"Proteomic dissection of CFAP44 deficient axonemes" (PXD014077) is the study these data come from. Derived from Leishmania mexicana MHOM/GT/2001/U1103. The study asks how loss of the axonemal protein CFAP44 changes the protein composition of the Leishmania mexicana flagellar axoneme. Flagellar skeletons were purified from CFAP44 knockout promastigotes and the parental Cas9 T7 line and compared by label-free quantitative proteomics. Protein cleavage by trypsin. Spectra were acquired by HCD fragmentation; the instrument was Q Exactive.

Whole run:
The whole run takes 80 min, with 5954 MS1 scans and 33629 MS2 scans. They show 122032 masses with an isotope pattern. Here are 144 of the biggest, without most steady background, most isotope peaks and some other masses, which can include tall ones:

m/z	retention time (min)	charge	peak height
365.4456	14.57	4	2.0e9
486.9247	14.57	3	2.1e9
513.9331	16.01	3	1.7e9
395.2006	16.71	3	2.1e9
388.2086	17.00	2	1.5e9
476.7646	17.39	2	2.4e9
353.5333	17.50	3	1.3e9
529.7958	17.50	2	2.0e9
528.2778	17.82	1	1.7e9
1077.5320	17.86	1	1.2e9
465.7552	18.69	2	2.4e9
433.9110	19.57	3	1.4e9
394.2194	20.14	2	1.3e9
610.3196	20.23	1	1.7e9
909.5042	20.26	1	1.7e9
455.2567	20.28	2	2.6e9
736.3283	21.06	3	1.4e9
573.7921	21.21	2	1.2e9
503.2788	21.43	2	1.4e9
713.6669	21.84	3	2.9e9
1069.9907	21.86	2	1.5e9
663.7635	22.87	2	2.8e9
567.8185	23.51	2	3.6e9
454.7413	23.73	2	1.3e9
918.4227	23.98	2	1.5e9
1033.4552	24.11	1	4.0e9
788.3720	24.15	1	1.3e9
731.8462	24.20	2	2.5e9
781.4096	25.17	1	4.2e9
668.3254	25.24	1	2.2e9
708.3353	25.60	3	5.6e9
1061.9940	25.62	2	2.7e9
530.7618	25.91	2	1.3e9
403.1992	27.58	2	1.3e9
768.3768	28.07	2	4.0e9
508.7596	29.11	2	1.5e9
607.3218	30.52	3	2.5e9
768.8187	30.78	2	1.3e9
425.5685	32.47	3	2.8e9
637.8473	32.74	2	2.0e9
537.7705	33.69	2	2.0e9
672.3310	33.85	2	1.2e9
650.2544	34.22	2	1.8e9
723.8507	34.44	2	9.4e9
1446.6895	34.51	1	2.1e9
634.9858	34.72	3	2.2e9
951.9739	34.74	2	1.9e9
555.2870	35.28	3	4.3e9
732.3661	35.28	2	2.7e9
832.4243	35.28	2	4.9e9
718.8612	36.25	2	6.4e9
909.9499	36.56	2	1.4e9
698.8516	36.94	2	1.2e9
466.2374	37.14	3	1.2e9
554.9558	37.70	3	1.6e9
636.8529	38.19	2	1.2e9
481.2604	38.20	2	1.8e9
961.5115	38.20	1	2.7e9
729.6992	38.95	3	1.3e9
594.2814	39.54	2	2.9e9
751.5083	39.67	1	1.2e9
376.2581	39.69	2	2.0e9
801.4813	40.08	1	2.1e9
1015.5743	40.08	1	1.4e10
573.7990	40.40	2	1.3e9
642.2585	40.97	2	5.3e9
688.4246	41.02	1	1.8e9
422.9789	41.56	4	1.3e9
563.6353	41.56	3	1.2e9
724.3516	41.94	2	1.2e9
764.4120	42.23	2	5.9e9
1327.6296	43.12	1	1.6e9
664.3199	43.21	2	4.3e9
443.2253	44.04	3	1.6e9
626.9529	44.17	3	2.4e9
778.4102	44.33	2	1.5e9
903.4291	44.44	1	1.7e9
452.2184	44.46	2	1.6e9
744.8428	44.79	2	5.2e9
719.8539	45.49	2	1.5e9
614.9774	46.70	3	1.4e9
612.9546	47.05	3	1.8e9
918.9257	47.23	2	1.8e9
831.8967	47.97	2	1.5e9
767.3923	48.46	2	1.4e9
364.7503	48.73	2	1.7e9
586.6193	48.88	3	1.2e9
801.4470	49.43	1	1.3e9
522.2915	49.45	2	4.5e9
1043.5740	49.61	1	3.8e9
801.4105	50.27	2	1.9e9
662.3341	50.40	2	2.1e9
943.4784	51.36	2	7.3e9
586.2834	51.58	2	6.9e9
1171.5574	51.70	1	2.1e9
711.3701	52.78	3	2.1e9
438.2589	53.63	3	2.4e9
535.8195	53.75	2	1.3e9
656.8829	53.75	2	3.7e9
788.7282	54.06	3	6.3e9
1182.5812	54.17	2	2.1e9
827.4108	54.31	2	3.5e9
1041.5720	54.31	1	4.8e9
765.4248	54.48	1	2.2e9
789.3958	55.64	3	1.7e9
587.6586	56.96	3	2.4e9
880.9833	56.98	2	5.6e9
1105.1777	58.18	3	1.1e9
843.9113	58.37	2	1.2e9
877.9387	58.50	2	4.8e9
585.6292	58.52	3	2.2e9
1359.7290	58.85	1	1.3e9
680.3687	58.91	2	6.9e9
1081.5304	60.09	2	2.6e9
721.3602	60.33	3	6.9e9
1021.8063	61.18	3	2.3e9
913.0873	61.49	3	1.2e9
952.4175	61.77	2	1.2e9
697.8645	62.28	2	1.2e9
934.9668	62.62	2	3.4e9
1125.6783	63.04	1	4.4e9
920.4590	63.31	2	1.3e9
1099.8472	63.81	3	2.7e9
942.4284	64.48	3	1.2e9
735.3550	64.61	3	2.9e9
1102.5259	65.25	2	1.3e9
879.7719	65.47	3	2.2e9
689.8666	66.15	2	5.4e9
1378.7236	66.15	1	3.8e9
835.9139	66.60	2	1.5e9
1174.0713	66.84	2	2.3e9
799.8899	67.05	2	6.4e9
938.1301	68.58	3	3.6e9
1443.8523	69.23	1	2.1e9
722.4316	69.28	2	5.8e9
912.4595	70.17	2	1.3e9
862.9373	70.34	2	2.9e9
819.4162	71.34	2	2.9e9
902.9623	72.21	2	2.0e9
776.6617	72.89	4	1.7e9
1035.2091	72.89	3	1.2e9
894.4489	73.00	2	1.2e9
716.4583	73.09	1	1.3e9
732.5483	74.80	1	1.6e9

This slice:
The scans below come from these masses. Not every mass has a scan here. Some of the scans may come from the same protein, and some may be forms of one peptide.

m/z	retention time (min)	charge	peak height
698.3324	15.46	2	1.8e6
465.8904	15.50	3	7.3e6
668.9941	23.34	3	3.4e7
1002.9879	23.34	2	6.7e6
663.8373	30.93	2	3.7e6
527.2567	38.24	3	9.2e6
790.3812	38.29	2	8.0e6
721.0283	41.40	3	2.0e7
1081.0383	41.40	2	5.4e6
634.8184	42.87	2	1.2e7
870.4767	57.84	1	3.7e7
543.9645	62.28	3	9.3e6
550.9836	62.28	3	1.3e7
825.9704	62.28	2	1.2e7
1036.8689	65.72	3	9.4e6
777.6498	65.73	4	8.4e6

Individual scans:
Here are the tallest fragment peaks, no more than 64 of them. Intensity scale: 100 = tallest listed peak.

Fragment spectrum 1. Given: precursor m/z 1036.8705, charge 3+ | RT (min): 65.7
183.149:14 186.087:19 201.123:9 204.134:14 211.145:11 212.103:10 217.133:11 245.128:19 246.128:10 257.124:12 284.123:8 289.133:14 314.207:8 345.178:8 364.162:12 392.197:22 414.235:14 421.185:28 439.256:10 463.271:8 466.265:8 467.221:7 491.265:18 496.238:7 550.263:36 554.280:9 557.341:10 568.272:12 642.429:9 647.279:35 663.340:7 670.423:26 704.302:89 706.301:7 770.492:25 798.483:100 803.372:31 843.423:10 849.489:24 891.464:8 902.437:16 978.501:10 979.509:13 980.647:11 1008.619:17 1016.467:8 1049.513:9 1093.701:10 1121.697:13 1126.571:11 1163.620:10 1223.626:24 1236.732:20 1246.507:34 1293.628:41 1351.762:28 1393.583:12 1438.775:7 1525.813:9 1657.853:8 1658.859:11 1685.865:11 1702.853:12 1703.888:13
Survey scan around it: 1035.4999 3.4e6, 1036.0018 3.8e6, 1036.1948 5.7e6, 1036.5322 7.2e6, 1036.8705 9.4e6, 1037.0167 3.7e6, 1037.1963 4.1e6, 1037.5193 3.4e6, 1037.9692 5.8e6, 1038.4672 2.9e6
Peptide matches: {"RLVSTLQPLLDDSSC(cam)KPFFVVGPEGC(cam)GK at M+2": "secure, 99%"}
Source protein: Cytoplasmic dynein 2 heavy chain 1 (LMXM_27_1750, E9AZ75)
Fragment assignments:
b7	798.483
y7	704.302
y12	1293.628
y6	647.279
y8	803.372
y4	421.185
b12	1351.762
b6	670.423
a7	770.492
int PFF	392.197
b11	1236.732
int PF	245.128
int PFFV	491.265
b9	1008.619
y9	902.437
int C(cam)K	289.133
int PL-CO	183.149
y2	204.134
b10	1121.697
y3	364.162
int PL	211.145
b15	1685.865
int PF-CO	217.133
a15 iso1	1658.859
b5	557.341
int PLLD	439.256
a10	1093.701
b15^2	843.423
a6	642.429
int PLLDD	554.280
b14	1525.813
y10	1049.513
a15	1657.853
int GPE	284.123
b13	1438.775

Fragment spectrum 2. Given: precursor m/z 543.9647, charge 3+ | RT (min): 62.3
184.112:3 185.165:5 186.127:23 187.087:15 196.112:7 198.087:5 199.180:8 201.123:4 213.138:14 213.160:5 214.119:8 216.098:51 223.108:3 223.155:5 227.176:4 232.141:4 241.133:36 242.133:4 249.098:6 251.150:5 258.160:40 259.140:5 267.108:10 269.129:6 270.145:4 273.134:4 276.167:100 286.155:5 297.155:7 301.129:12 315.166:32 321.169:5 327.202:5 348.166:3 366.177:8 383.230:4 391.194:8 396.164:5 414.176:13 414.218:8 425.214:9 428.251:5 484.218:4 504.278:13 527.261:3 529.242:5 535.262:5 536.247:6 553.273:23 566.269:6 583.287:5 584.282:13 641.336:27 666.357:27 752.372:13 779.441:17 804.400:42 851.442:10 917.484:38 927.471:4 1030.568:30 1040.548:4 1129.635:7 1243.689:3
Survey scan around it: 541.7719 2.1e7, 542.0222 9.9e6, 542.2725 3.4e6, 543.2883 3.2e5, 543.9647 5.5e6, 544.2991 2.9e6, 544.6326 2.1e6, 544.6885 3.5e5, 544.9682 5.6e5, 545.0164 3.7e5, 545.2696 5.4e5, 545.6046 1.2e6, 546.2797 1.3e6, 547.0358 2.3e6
Peptide matches: {"WVTNVLLYHIDTR": "secure, 99%"}
Source protein: Cytoplasmic dynein 2 heavy chain 1 (LMXM_27_1750, E9AZ75)
Fragment assignments:
y2	276.167
int TN	216.098
y6	804.400
a2	258.160
y7	917.484
int VTN	315.166
y8	1030.568
y5	641.336
y4	504.278
int YH	301.129
y3	391.194
int LL-CO	199.180
int HID	366.177
int NV	214.119
y9	1129.635
int VTN-H2O	297.155
int VL	213.160
int YHID	529.242
y2-NH3	259.140
b2	286.155
int VL-CO	185.165
b5-NH3	583.287
int HI-CO	223.155
int TNVL	428.251
int HI	251.150
int NVL	327.202
int TN-H2O	198.087
y5^2	321.169
int VT	201.123
b4-NH3	484.218
int YH-CO	273.134
int LL	227.176
y10	1243.689

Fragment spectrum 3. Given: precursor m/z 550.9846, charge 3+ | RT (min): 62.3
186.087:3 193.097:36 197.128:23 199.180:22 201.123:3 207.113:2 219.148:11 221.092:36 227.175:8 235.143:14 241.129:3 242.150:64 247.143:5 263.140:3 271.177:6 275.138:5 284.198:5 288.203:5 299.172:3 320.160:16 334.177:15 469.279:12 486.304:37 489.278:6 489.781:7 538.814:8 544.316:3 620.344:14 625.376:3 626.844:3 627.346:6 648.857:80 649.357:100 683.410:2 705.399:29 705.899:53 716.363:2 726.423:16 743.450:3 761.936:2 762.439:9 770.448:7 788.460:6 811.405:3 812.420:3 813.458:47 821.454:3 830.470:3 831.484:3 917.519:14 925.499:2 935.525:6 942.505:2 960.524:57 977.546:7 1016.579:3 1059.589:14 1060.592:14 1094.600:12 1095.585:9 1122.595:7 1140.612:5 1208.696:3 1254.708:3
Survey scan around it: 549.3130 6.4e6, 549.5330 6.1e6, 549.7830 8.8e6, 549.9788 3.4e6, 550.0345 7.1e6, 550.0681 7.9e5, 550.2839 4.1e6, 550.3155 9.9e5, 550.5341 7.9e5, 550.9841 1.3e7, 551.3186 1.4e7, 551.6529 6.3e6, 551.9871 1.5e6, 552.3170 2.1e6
Peptide matches: {"GALLGYVFSTRPTLR": "secure, 99%"}
Source protein: Cytoplasmic dynein 2 heavy chain 1 (LMXM_27_1750, E9AZ75)
Fragment assignments:
y11^2 iso1	649.357
y11^2	648.857
b3	242.150
y8-NH3	960.524
y7-NH3	813.458
y4	486.304
int GY	221.092
int GY-CO	193.097
y12^2	705.399
int LL-CO	199.180
int GYV	320.160
y6-NH3	726.423
int LGY	334.177
y9-NH3 iso1	1060.592
y9-NH3	1059.589
y10^2	620.344
y4-NH3^2	235.143
y4-NH3	469.279
int VF-CO	219.148
y9^2	538.814
int LL	227.175
y8	977.546
y14-H2O^2	788.460
y2-NH3	271.177
y8^2	489.278
y2	288.203
int LLG	284.198
int VF	247.143
b8	821.454
y5-NH3	625.376
int YV	263.140
y6	743.450
y13^2	761.936

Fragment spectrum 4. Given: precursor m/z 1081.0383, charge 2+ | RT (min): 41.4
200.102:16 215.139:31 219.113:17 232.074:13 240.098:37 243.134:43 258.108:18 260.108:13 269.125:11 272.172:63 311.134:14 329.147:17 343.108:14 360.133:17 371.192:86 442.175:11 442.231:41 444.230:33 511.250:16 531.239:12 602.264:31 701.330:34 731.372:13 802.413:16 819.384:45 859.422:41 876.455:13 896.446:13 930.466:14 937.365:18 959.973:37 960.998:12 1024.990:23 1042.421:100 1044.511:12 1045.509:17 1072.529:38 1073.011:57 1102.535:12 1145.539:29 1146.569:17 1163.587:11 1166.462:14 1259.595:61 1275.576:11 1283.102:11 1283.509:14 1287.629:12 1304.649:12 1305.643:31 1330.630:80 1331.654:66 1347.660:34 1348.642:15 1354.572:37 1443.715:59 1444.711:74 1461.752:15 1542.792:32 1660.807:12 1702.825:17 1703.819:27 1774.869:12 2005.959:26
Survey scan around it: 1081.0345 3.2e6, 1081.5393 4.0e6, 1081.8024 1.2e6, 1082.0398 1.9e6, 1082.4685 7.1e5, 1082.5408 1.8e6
Peptide matches: {"IEQAC(cam)VLANTNAGPMYRPR": "probable, 90%"}
Source protein: Cytoplasmic dynein 2 heavy chain 1 (LMXM_27_1750, E9AZ75)
Fragment assignments:
b3	371.192
y12-NH3	1330.630
y13-NH3 iso1	1444.711
y2	272.172
y11-NH3	1259.595
y13-NH3	1443.715
b2	243.134
b4	442.231
y7-NH3	859.422
prec-NH3^2	1072.529
int EQ-H2O	240.098
y17^2	959.973
b6	701.330
y12	1347.660
int AC(cam)VL	444.230
y14-NH3	1542.792
b5	602.264
a2	215.139
y15-NH3 iso1	1703.819
int EQ	258.108
int EQA	329.147
int QAC(cam)	360.133
y15-NH3	1702.825
int QA	200.102
y8-NH3	930.466
int EQA-H2O	311.134
y7	876.455
int C(cam)V	260.108
int AC(cam)	232.074
y9-NH3	1044.511

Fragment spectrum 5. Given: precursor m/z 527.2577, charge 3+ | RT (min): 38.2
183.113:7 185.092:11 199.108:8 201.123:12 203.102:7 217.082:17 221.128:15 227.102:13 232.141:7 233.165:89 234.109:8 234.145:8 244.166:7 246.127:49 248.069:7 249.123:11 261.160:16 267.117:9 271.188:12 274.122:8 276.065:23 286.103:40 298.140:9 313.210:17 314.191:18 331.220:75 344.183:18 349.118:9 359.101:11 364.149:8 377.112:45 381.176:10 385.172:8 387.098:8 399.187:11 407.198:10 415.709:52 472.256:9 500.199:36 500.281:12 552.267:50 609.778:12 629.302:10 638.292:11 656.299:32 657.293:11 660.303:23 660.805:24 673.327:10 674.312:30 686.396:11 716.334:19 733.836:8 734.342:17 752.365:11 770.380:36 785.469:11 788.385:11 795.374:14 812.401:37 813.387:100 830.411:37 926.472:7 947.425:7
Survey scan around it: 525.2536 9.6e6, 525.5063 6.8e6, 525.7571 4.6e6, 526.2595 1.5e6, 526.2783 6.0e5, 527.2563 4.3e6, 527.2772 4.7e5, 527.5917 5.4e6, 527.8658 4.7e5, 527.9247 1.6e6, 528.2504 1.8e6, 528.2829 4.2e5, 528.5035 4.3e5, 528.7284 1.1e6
Peptide matches: {"IFTDC(cam)LPSAEDRR": "secure, 99%"}
Source protein: Cytoplasmic dynein 2 heavy chain 1 (LMXM_27_1750, E9AZ75)
Fragment assignments:
y7-NH3	813.387
a2	233.165
y2	331.220
y7^2	415.709
y9^2	552.267
int C(cam)L-CO	246.127
int TDC(cam)	377.112
y7-H2O	812.401
y7	830.411
int PSAED	500.199
int PSAEDR	656.299
y11^2 iso1	660.805
int DC(cam)	276.065
y11^2	660.303
y6-NH3	716.334
y2-NH3	314.191
int TD	217.082
y2-H2O	313.210
b2	261.160
int FT-CO	221.128
y10^2	609.778
int FT	249.123
int PS	185.092
int TDC(cam)-H2O	359.101
y5-NH3	629.302
y7-NH3^2	407.198
y8^2	472.256
int PSAE	385.172
y12^2	733.836
int FTD	364.149
int C(cam)L	274.122
y8-NH3	926.472
int DC(cam)-CO	248.069

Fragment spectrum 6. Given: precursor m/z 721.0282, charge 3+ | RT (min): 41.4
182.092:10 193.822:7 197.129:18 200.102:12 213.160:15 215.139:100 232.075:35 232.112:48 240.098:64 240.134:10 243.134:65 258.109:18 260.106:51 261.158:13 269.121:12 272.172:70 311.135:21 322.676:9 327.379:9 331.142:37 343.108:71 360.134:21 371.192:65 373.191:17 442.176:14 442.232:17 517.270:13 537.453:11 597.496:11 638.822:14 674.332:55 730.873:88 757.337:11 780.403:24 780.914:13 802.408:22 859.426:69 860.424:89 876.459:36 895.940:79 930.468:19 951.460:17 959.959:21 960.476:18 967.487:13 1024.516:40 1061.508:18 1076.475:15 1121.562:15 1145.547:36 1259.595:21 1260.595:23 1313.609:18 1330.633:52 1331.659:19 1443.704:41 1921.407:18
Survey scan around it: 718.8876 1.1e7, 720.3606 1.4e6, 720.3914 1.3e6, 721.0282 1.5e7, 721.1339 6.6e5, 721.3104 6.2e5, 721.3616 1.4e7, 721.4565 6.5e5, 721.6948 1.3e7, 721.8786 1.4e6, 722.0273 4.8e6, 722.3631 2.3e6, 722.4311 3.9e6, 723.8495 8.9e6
Same neutral mass as scan 4, in a different charge state and at about the same time. Shared peaks include scan 4's b2, b3, b4, y2, y7 and y17^2.
Peptide matches: {"IEQAC(cam)VLANTNAGPMYRPR": "secure, 99%"}
Source protein: Cytoplasmic dynein 2 heavy chain 1 (LMXM_27_1750, E9AZ75)
Fragment assignments:
a2	215.139
y15^2	860.424
y13^2	730.873
y16^2	895.940
y2	272.172
y7-NH3	859.426
b3	371.192
b2	243.134
int EQ-H2O	240.098
y12^2	674.332
y12-NH3	1330.633
int C(cam)V	260.106
int C(cam)V-CO	232.112
y13-NH3	1443.704
int AC(cam)V	331.142
y10-NH3	1145.547
y7	876.459
int AC(cam)	232.075
y14^2	780.403
y11-NH3 iso1	1260.595
y6-NH3	802.408
int QAC(cam)	360.134
y11-NH3	1259.595
y17^2	959.959
y8-NH3	930.468
int EQ	258.109
y17-NH3^2	951.460
b4	442.232
int C(cam)VL	373.191
int VL	213.160
y11^2	638.822
int QA	200.102

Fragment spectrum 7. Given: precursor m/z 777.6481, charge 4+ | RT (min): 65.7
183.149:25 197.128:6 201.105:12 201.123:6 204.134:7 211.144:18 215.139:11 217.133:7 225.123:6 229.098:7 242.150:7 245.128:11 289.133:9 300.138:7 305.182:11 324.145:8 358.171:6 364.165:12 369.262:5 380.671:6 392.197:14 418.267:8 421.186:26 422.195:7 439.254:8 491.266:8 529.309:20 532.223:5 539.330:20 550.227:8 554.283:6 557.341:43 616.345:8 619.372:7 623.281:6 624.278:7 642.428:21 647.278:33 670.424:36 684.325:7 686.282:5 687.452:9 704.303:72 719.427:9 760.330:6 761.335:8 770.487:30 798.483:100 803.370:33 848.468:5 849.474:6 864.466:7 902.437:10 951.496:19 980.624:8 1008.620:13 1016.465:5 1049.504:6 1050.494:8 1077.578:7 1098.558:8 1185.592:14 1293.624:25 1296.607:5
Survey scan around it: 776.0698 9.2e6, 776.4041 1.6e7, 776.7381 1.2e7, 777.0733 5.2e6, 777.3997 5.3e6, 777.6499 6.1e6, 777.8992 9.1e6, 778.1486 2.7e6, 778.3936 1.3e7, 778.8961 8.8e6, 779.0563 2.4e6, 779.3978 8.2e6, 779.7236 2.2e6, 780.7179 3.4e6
Peptide matches: {"RLVSTLQPLLDDSSC(cam)KPFFVVGPEGC(cam)GK at M+1": "secure, 99%"}
Source protein: Cytoplasmic dynein 2 heavy chain 1 (LMXM_27_1750, E9AZ75)
Fragment assignments:
b7	798.483
y7	704.303
b5	557.341
b6	670.424
y8	803.370
y6	647.278
a7	770.487
y4	421.186
y12	1293.624
int PL-CO	183.149
a6	642.428
b5-H2O	539.330
int PL	211.144
int PFF	392.197
b9	1008.620
y3	364.165
int PF	245.128
int TL	215.139
y9	902.437
int C(cam)K	289.133
a9	980.624
int PLLD	439.254
y6^2	324.145
y5	550.227
int PFFV	491.266
int PF-CO	217.133
int LQ	242.150
y2	204.134
int PLLDD	554.283
y10	1049.504
int TL-H2O	197.128
b3	369.262
y5-H2O	532.223

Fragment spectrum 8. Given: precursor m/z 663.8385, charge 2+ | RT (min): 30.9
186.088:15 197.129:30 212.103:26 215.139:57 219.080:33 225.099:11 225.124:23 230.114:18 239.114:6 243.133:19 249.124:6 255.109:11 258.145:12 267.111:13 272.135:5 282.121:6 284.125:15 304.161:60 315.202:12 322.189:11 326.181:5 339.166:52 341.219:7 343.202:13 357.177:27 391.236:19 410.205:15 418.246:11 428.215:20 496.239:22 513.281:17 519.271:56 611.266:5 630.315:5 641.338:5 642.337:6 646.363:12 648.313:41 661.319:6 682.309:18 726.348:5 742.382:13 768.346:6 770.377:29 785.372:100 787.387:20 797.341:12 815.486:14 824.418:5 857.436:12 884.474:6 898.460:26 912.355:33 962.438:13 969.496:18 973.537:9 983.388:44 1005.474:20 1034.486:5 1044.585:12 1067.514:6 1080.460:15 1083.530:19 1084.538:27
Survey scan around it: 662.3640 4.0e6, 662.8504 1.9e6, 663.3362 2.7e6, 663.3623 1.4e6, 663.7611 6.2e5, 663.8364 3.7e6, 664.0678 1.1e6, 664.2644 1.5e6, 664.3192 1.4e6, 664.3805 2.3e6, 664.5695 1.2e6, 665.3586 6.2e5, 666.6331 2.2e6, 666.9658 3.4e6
Peptide matches: {"EINAIHEGMGVR at M+1": "secure, 99%"}
Source protein: Cytoplasmic dynein 2 heavy chain 1 (LMXM_27_1750, E9AZ75)
Fragment assignments:
y7	785.372
a2	215.139
y5	519.271
b3-H2O	339.166
y6	648.313
y10 iso1	1084.538
b3	357.177
y8	898.460
b2-H2O	225.124
b4	428.215
b2	243.133
y10	1083.530
y9	969.496
int NA	186.088
b4-H2O	410.205
int AIH	322.189
y7-NH3	768.346
b6-NH3	661.319
y6-H2O	630.315
b10-H2O	1034.486

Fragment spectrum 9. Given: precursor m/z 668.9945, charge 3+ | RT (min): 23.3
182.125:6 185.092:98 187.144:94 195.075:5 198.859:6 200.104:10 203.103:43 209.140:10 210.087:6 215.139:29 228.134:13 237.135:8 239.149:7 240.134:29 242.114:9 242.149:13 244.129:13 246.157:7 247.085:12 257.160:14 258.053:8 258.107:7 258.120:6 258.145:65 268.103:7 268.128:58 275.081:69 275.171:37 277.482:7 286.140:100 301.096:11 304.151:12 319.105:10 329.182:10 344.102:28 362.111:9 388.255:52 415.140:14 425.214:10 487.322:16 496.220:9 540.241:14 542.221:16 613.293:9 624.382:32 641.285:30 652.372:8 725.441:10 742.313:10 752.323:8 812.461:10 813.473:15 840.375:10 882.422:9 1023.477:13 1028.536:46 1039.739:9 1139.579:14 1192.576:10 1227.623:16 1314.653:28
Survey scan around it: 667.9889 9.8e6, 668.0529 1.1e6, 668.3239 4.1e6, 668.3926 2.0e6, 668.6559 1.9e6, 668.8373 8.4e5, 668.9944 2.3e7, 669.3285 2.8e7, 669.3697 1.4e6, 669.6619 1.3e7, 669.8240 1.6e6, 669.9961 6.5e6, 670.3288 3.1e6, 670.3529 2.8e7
Peptide matches: {"TTTINC(cam)SAQTDSTHVIQK": "secure, 99%"}
Source protein: Cytoplasmic dynein 2 heavy chain 1 (LMXM_27_1750, E9AZ75)
Fragment assignments:
b3-H2O	286.140
b2-H2O	185.092
int TI-CO	187.144
int NC(cam)	275.081
y2-NH3	258.145
y3	388.255
y9	1028.536
b2	203.103
y2	275.171
y5	624.382
int TI	215.139
y12	1314.653
int NC(cam)S-H2O	344.102
y11	1227.623
y4	487.322
y2-H2O	257.160
int IN	228.134
int IQ	242.149
int NC(cam)-CO	247.085
b3	304.151
int C(cam)SA-H2O	301.096
int STHV	425.214
int C(cam)SA	319.105
int AQ	200.104
int TIN	329.182
y7	812.461
int HV-CO	209.140
int NC(cam)S	362.111
int HV	237.135

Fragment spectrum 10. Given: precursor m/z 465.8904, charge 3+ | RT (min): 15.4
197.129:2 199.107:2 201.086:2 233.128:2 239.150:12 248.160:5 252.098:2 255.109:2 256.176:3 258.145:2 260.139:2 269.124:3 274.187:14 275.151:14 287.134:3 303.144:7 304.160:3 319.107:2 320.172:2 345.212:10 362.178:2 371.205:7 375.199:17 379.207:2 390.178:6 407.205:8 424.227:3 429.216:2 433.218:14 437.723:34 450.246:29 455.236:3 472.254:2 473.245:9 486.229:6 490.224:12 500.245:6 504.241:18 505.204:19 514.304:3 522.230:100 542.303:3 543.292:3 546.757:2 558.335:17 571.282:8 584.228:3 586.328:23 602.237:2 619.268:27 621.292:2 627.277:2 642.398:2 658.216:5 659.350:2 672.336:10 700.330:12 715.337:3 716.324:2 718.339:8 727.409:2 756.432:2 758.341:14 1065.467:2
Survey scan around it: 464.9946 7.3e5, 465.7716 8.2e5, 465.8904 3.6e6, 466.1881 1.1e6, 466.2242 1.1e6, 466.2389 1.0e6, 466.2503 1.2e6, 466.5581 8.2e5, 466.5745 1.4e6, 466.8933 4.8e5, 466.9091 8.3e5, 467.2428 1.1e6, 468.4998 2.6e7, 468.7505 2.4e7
Peptide matches: {"RYSDVRDEAER": "secure, 99%"}
Source protein: Cytoplasmic dynein 2 heavy chain 1 (LMXM_27_1750, E9AZ75)
Fragment assignments:
b4	522.230
y7^2	437.723
y5	619.268
b4-NH3	505.204
y4	504.241
y3	375.199
y6-NH3	758.341
b3	407.205
int DVR	371.205
b2-NH3	303.144
int VRDE	500.245
b3-NH3	390.178
y4-H2O	486.229
y2-NH3	287.134
y2	304.160
int VR	256.176
y5-NH3	602.237
int EA	201.086
b2	320.172
a3	379.207
b9^2	546.757

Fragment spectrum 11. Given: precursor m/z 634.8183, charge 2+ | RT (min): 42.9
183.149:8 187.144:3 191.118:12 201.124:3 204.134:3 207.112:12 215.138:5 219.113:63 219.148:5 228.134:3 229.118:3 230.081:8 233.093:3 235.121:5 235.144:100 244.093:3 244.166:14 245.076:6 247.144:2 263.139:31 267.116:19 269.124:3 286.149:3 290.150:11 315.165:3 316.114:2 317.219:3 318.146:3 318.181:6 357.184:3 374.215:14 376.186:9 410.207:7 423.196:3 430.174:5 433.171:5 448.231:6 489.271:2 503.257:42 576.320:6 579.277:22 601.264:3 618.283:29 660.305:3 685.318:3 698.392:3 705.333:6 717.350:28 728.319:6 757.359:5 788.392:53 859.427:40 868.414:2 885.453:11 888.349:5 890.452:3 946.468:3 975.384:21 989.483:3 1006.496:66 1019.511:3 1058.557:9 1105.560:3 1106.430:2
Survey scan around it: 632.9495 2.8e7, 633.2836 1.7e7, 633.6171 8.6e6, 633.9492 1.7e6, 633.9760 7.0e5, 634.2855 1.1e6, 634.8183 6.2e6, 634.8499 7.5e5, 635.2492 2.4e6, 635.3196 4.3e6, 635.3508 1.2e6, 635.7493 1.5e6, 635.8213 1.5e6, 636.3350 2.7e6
Peptide matches: {"YVFAAVDEAQR": "secure, 99%"}
Source protein: Cytoplasmic dynein 2 heavy chain 1 (LMXM_27_1750, E9AZ75)
Fragment assignments:
a2	235.144
y9	1006.496
int FA	219.113
y7	788.392
y4	503.257
y8	859.427
b2	263.139
y5	618.283
y6	717.350
y3	374.215
int FA-CO	191.118
int FAA	290.150
b3	410.207
int DE	245.076
int VFA	318.181
int VF-CO	219.148
y3-NH3	357.184
y2-NH3	286.149
y10	1105.560
int VF	247.144
int DEA	316.114

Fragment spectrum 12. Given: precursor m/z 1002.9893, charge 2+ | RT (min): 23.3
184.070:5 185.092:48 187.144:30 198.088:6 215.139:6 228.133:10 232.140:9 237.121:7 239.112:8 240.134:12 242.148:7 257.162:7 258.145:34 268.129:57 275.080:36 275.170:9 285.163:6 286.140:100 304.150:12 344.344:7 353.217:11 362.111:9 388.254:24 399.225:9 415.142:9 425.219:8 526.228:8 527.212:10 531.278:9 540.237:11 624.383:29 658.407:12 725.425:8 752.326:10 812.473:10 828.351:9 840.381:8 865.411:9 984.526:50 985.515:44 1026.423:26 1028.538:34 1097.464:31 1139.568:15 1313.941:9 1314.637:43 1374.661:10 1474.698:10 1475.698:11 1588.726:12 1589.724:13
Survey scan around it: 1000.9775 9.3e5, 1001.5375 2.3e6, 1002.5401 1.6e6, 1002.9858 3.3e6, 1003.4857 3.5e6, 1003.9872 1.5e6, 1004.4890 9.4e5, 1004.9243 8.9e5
Same neutral mass as scan 9, at another charge and at about the same time. Shared peaks include that scan's b3, y2, y3, y5, y7 and y9.
Peptide matches: {"TTTINC(cam)SAQTDSTHVIQK": "secure, 99%"}
Source protein: Cytoplasmic dynein 2 heavy chain 1 (LMXM_27_1750, E9AZ75)
Fragment assignments:
b3-H2O	286.140
b2-H2O	185.092
y2-NH3	258.145
y9	1028.538
y5	624.383
y3	388.254
y10-NH3	1139.568
y14 iso1	1589.724
y14	1588.726
b3	304.150
y13 iso1	1475.698
y7	812.473
y13	1474.698
y2	275.170
b5	531.278
int NC(cam)S	362.111
b4-H2O	399.225
y6	725.425
y2-H2O	257.162

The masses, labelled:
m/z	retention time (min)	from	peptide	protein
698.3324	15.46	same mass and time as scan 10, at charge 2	RYSDVRDEAER	Cytoplasmic dynein 2 heavy chain 1 (E9AZ75)
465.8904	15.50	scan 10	RYSDVRDEAER	Cytoplasmic dynein 2 heavy chain 1 (E9AZ75)
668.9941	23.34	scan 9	TTTINC(cam)SAQTDSTHVIQK	Cytoplasmic dynein 2 heavy chain 1 (E9AZ75)
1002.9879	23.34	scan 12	TTTINC(cam)SAQTDSTHVIQK	Cytoplasmic dynein 2 heavy chain 1 (E9AZ75)
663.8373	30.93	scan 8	EINAIHEGMGVR at M+1	Cytoplasmic dynein 2 heavy chain 1 (E9AZ75)
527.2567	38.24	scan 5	IFTDC(cam)LPSAEDRR	Cytoplasmic dynein 2 heavy chain 1 (E9AZ75)
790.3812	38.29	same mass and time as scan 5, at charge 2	IFTDC(cam)LPSAEDRR	Cytoplasmic dynein 2 heavy chain 1 (E9AZ75)
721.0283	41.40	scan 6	IEQAC(cam)VLANTNAGPMYRPR	Cytoplasmic dynein 2 heavy chain 1 (E9AZ75)
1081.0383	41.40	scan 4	IEQAC(cam)VLANTNAGPMYRPR	Cytoplasmic dynein 2 heavy chain 1 (E9AZ75)
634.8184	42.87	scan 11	YVFAAVDEAQR	Cytoplasmic dynein 2 heavy chain 1 (E9AZ75)
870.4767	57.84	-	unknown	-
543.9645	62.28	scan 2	WVTNVLLYHIDTR	Cytoplasmic dynein 2 heavy chain 1 (E9AZ75)
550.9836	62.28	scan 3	GALLGYVFSTRPTLR	Cytoplasmic dynein 2 heavy chain 1 (E9AZ75)
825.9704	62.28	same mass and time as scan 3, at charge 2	GALLGYVFSTRPTLR	Cytoplasmic dynein 2 heavy chain 1 (E9AZ75)
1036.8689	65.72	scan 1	RLVSTLQPLLDDSSC(cam)KPFFVVGPEGC(cam)GK at M+2	Cytoplasmic dynein 2 heavy chain 1 (E9AZ75)
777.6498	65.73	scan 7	RLVSTLQPLLDDSSC(cam)KPFFVVGPEGC(cam)GK at M+1	Cytoplasmic dynein 2 heavy chain 1 (E9AZ75)

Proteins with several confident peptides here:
- Scans 1, 2, 3, 4, 5, 6, 7, 8, 9, 10, 11 and 12: 9 peptides of Cytoplasmic dynein 2 heavy chain 1 (LMXM_27_1750, E9AZ75). These scans cover residues 2292-2302, 2413-2492, 2643-2655, 2669-2681, 2779-2789 and 3021-3032 of its 4470 residues.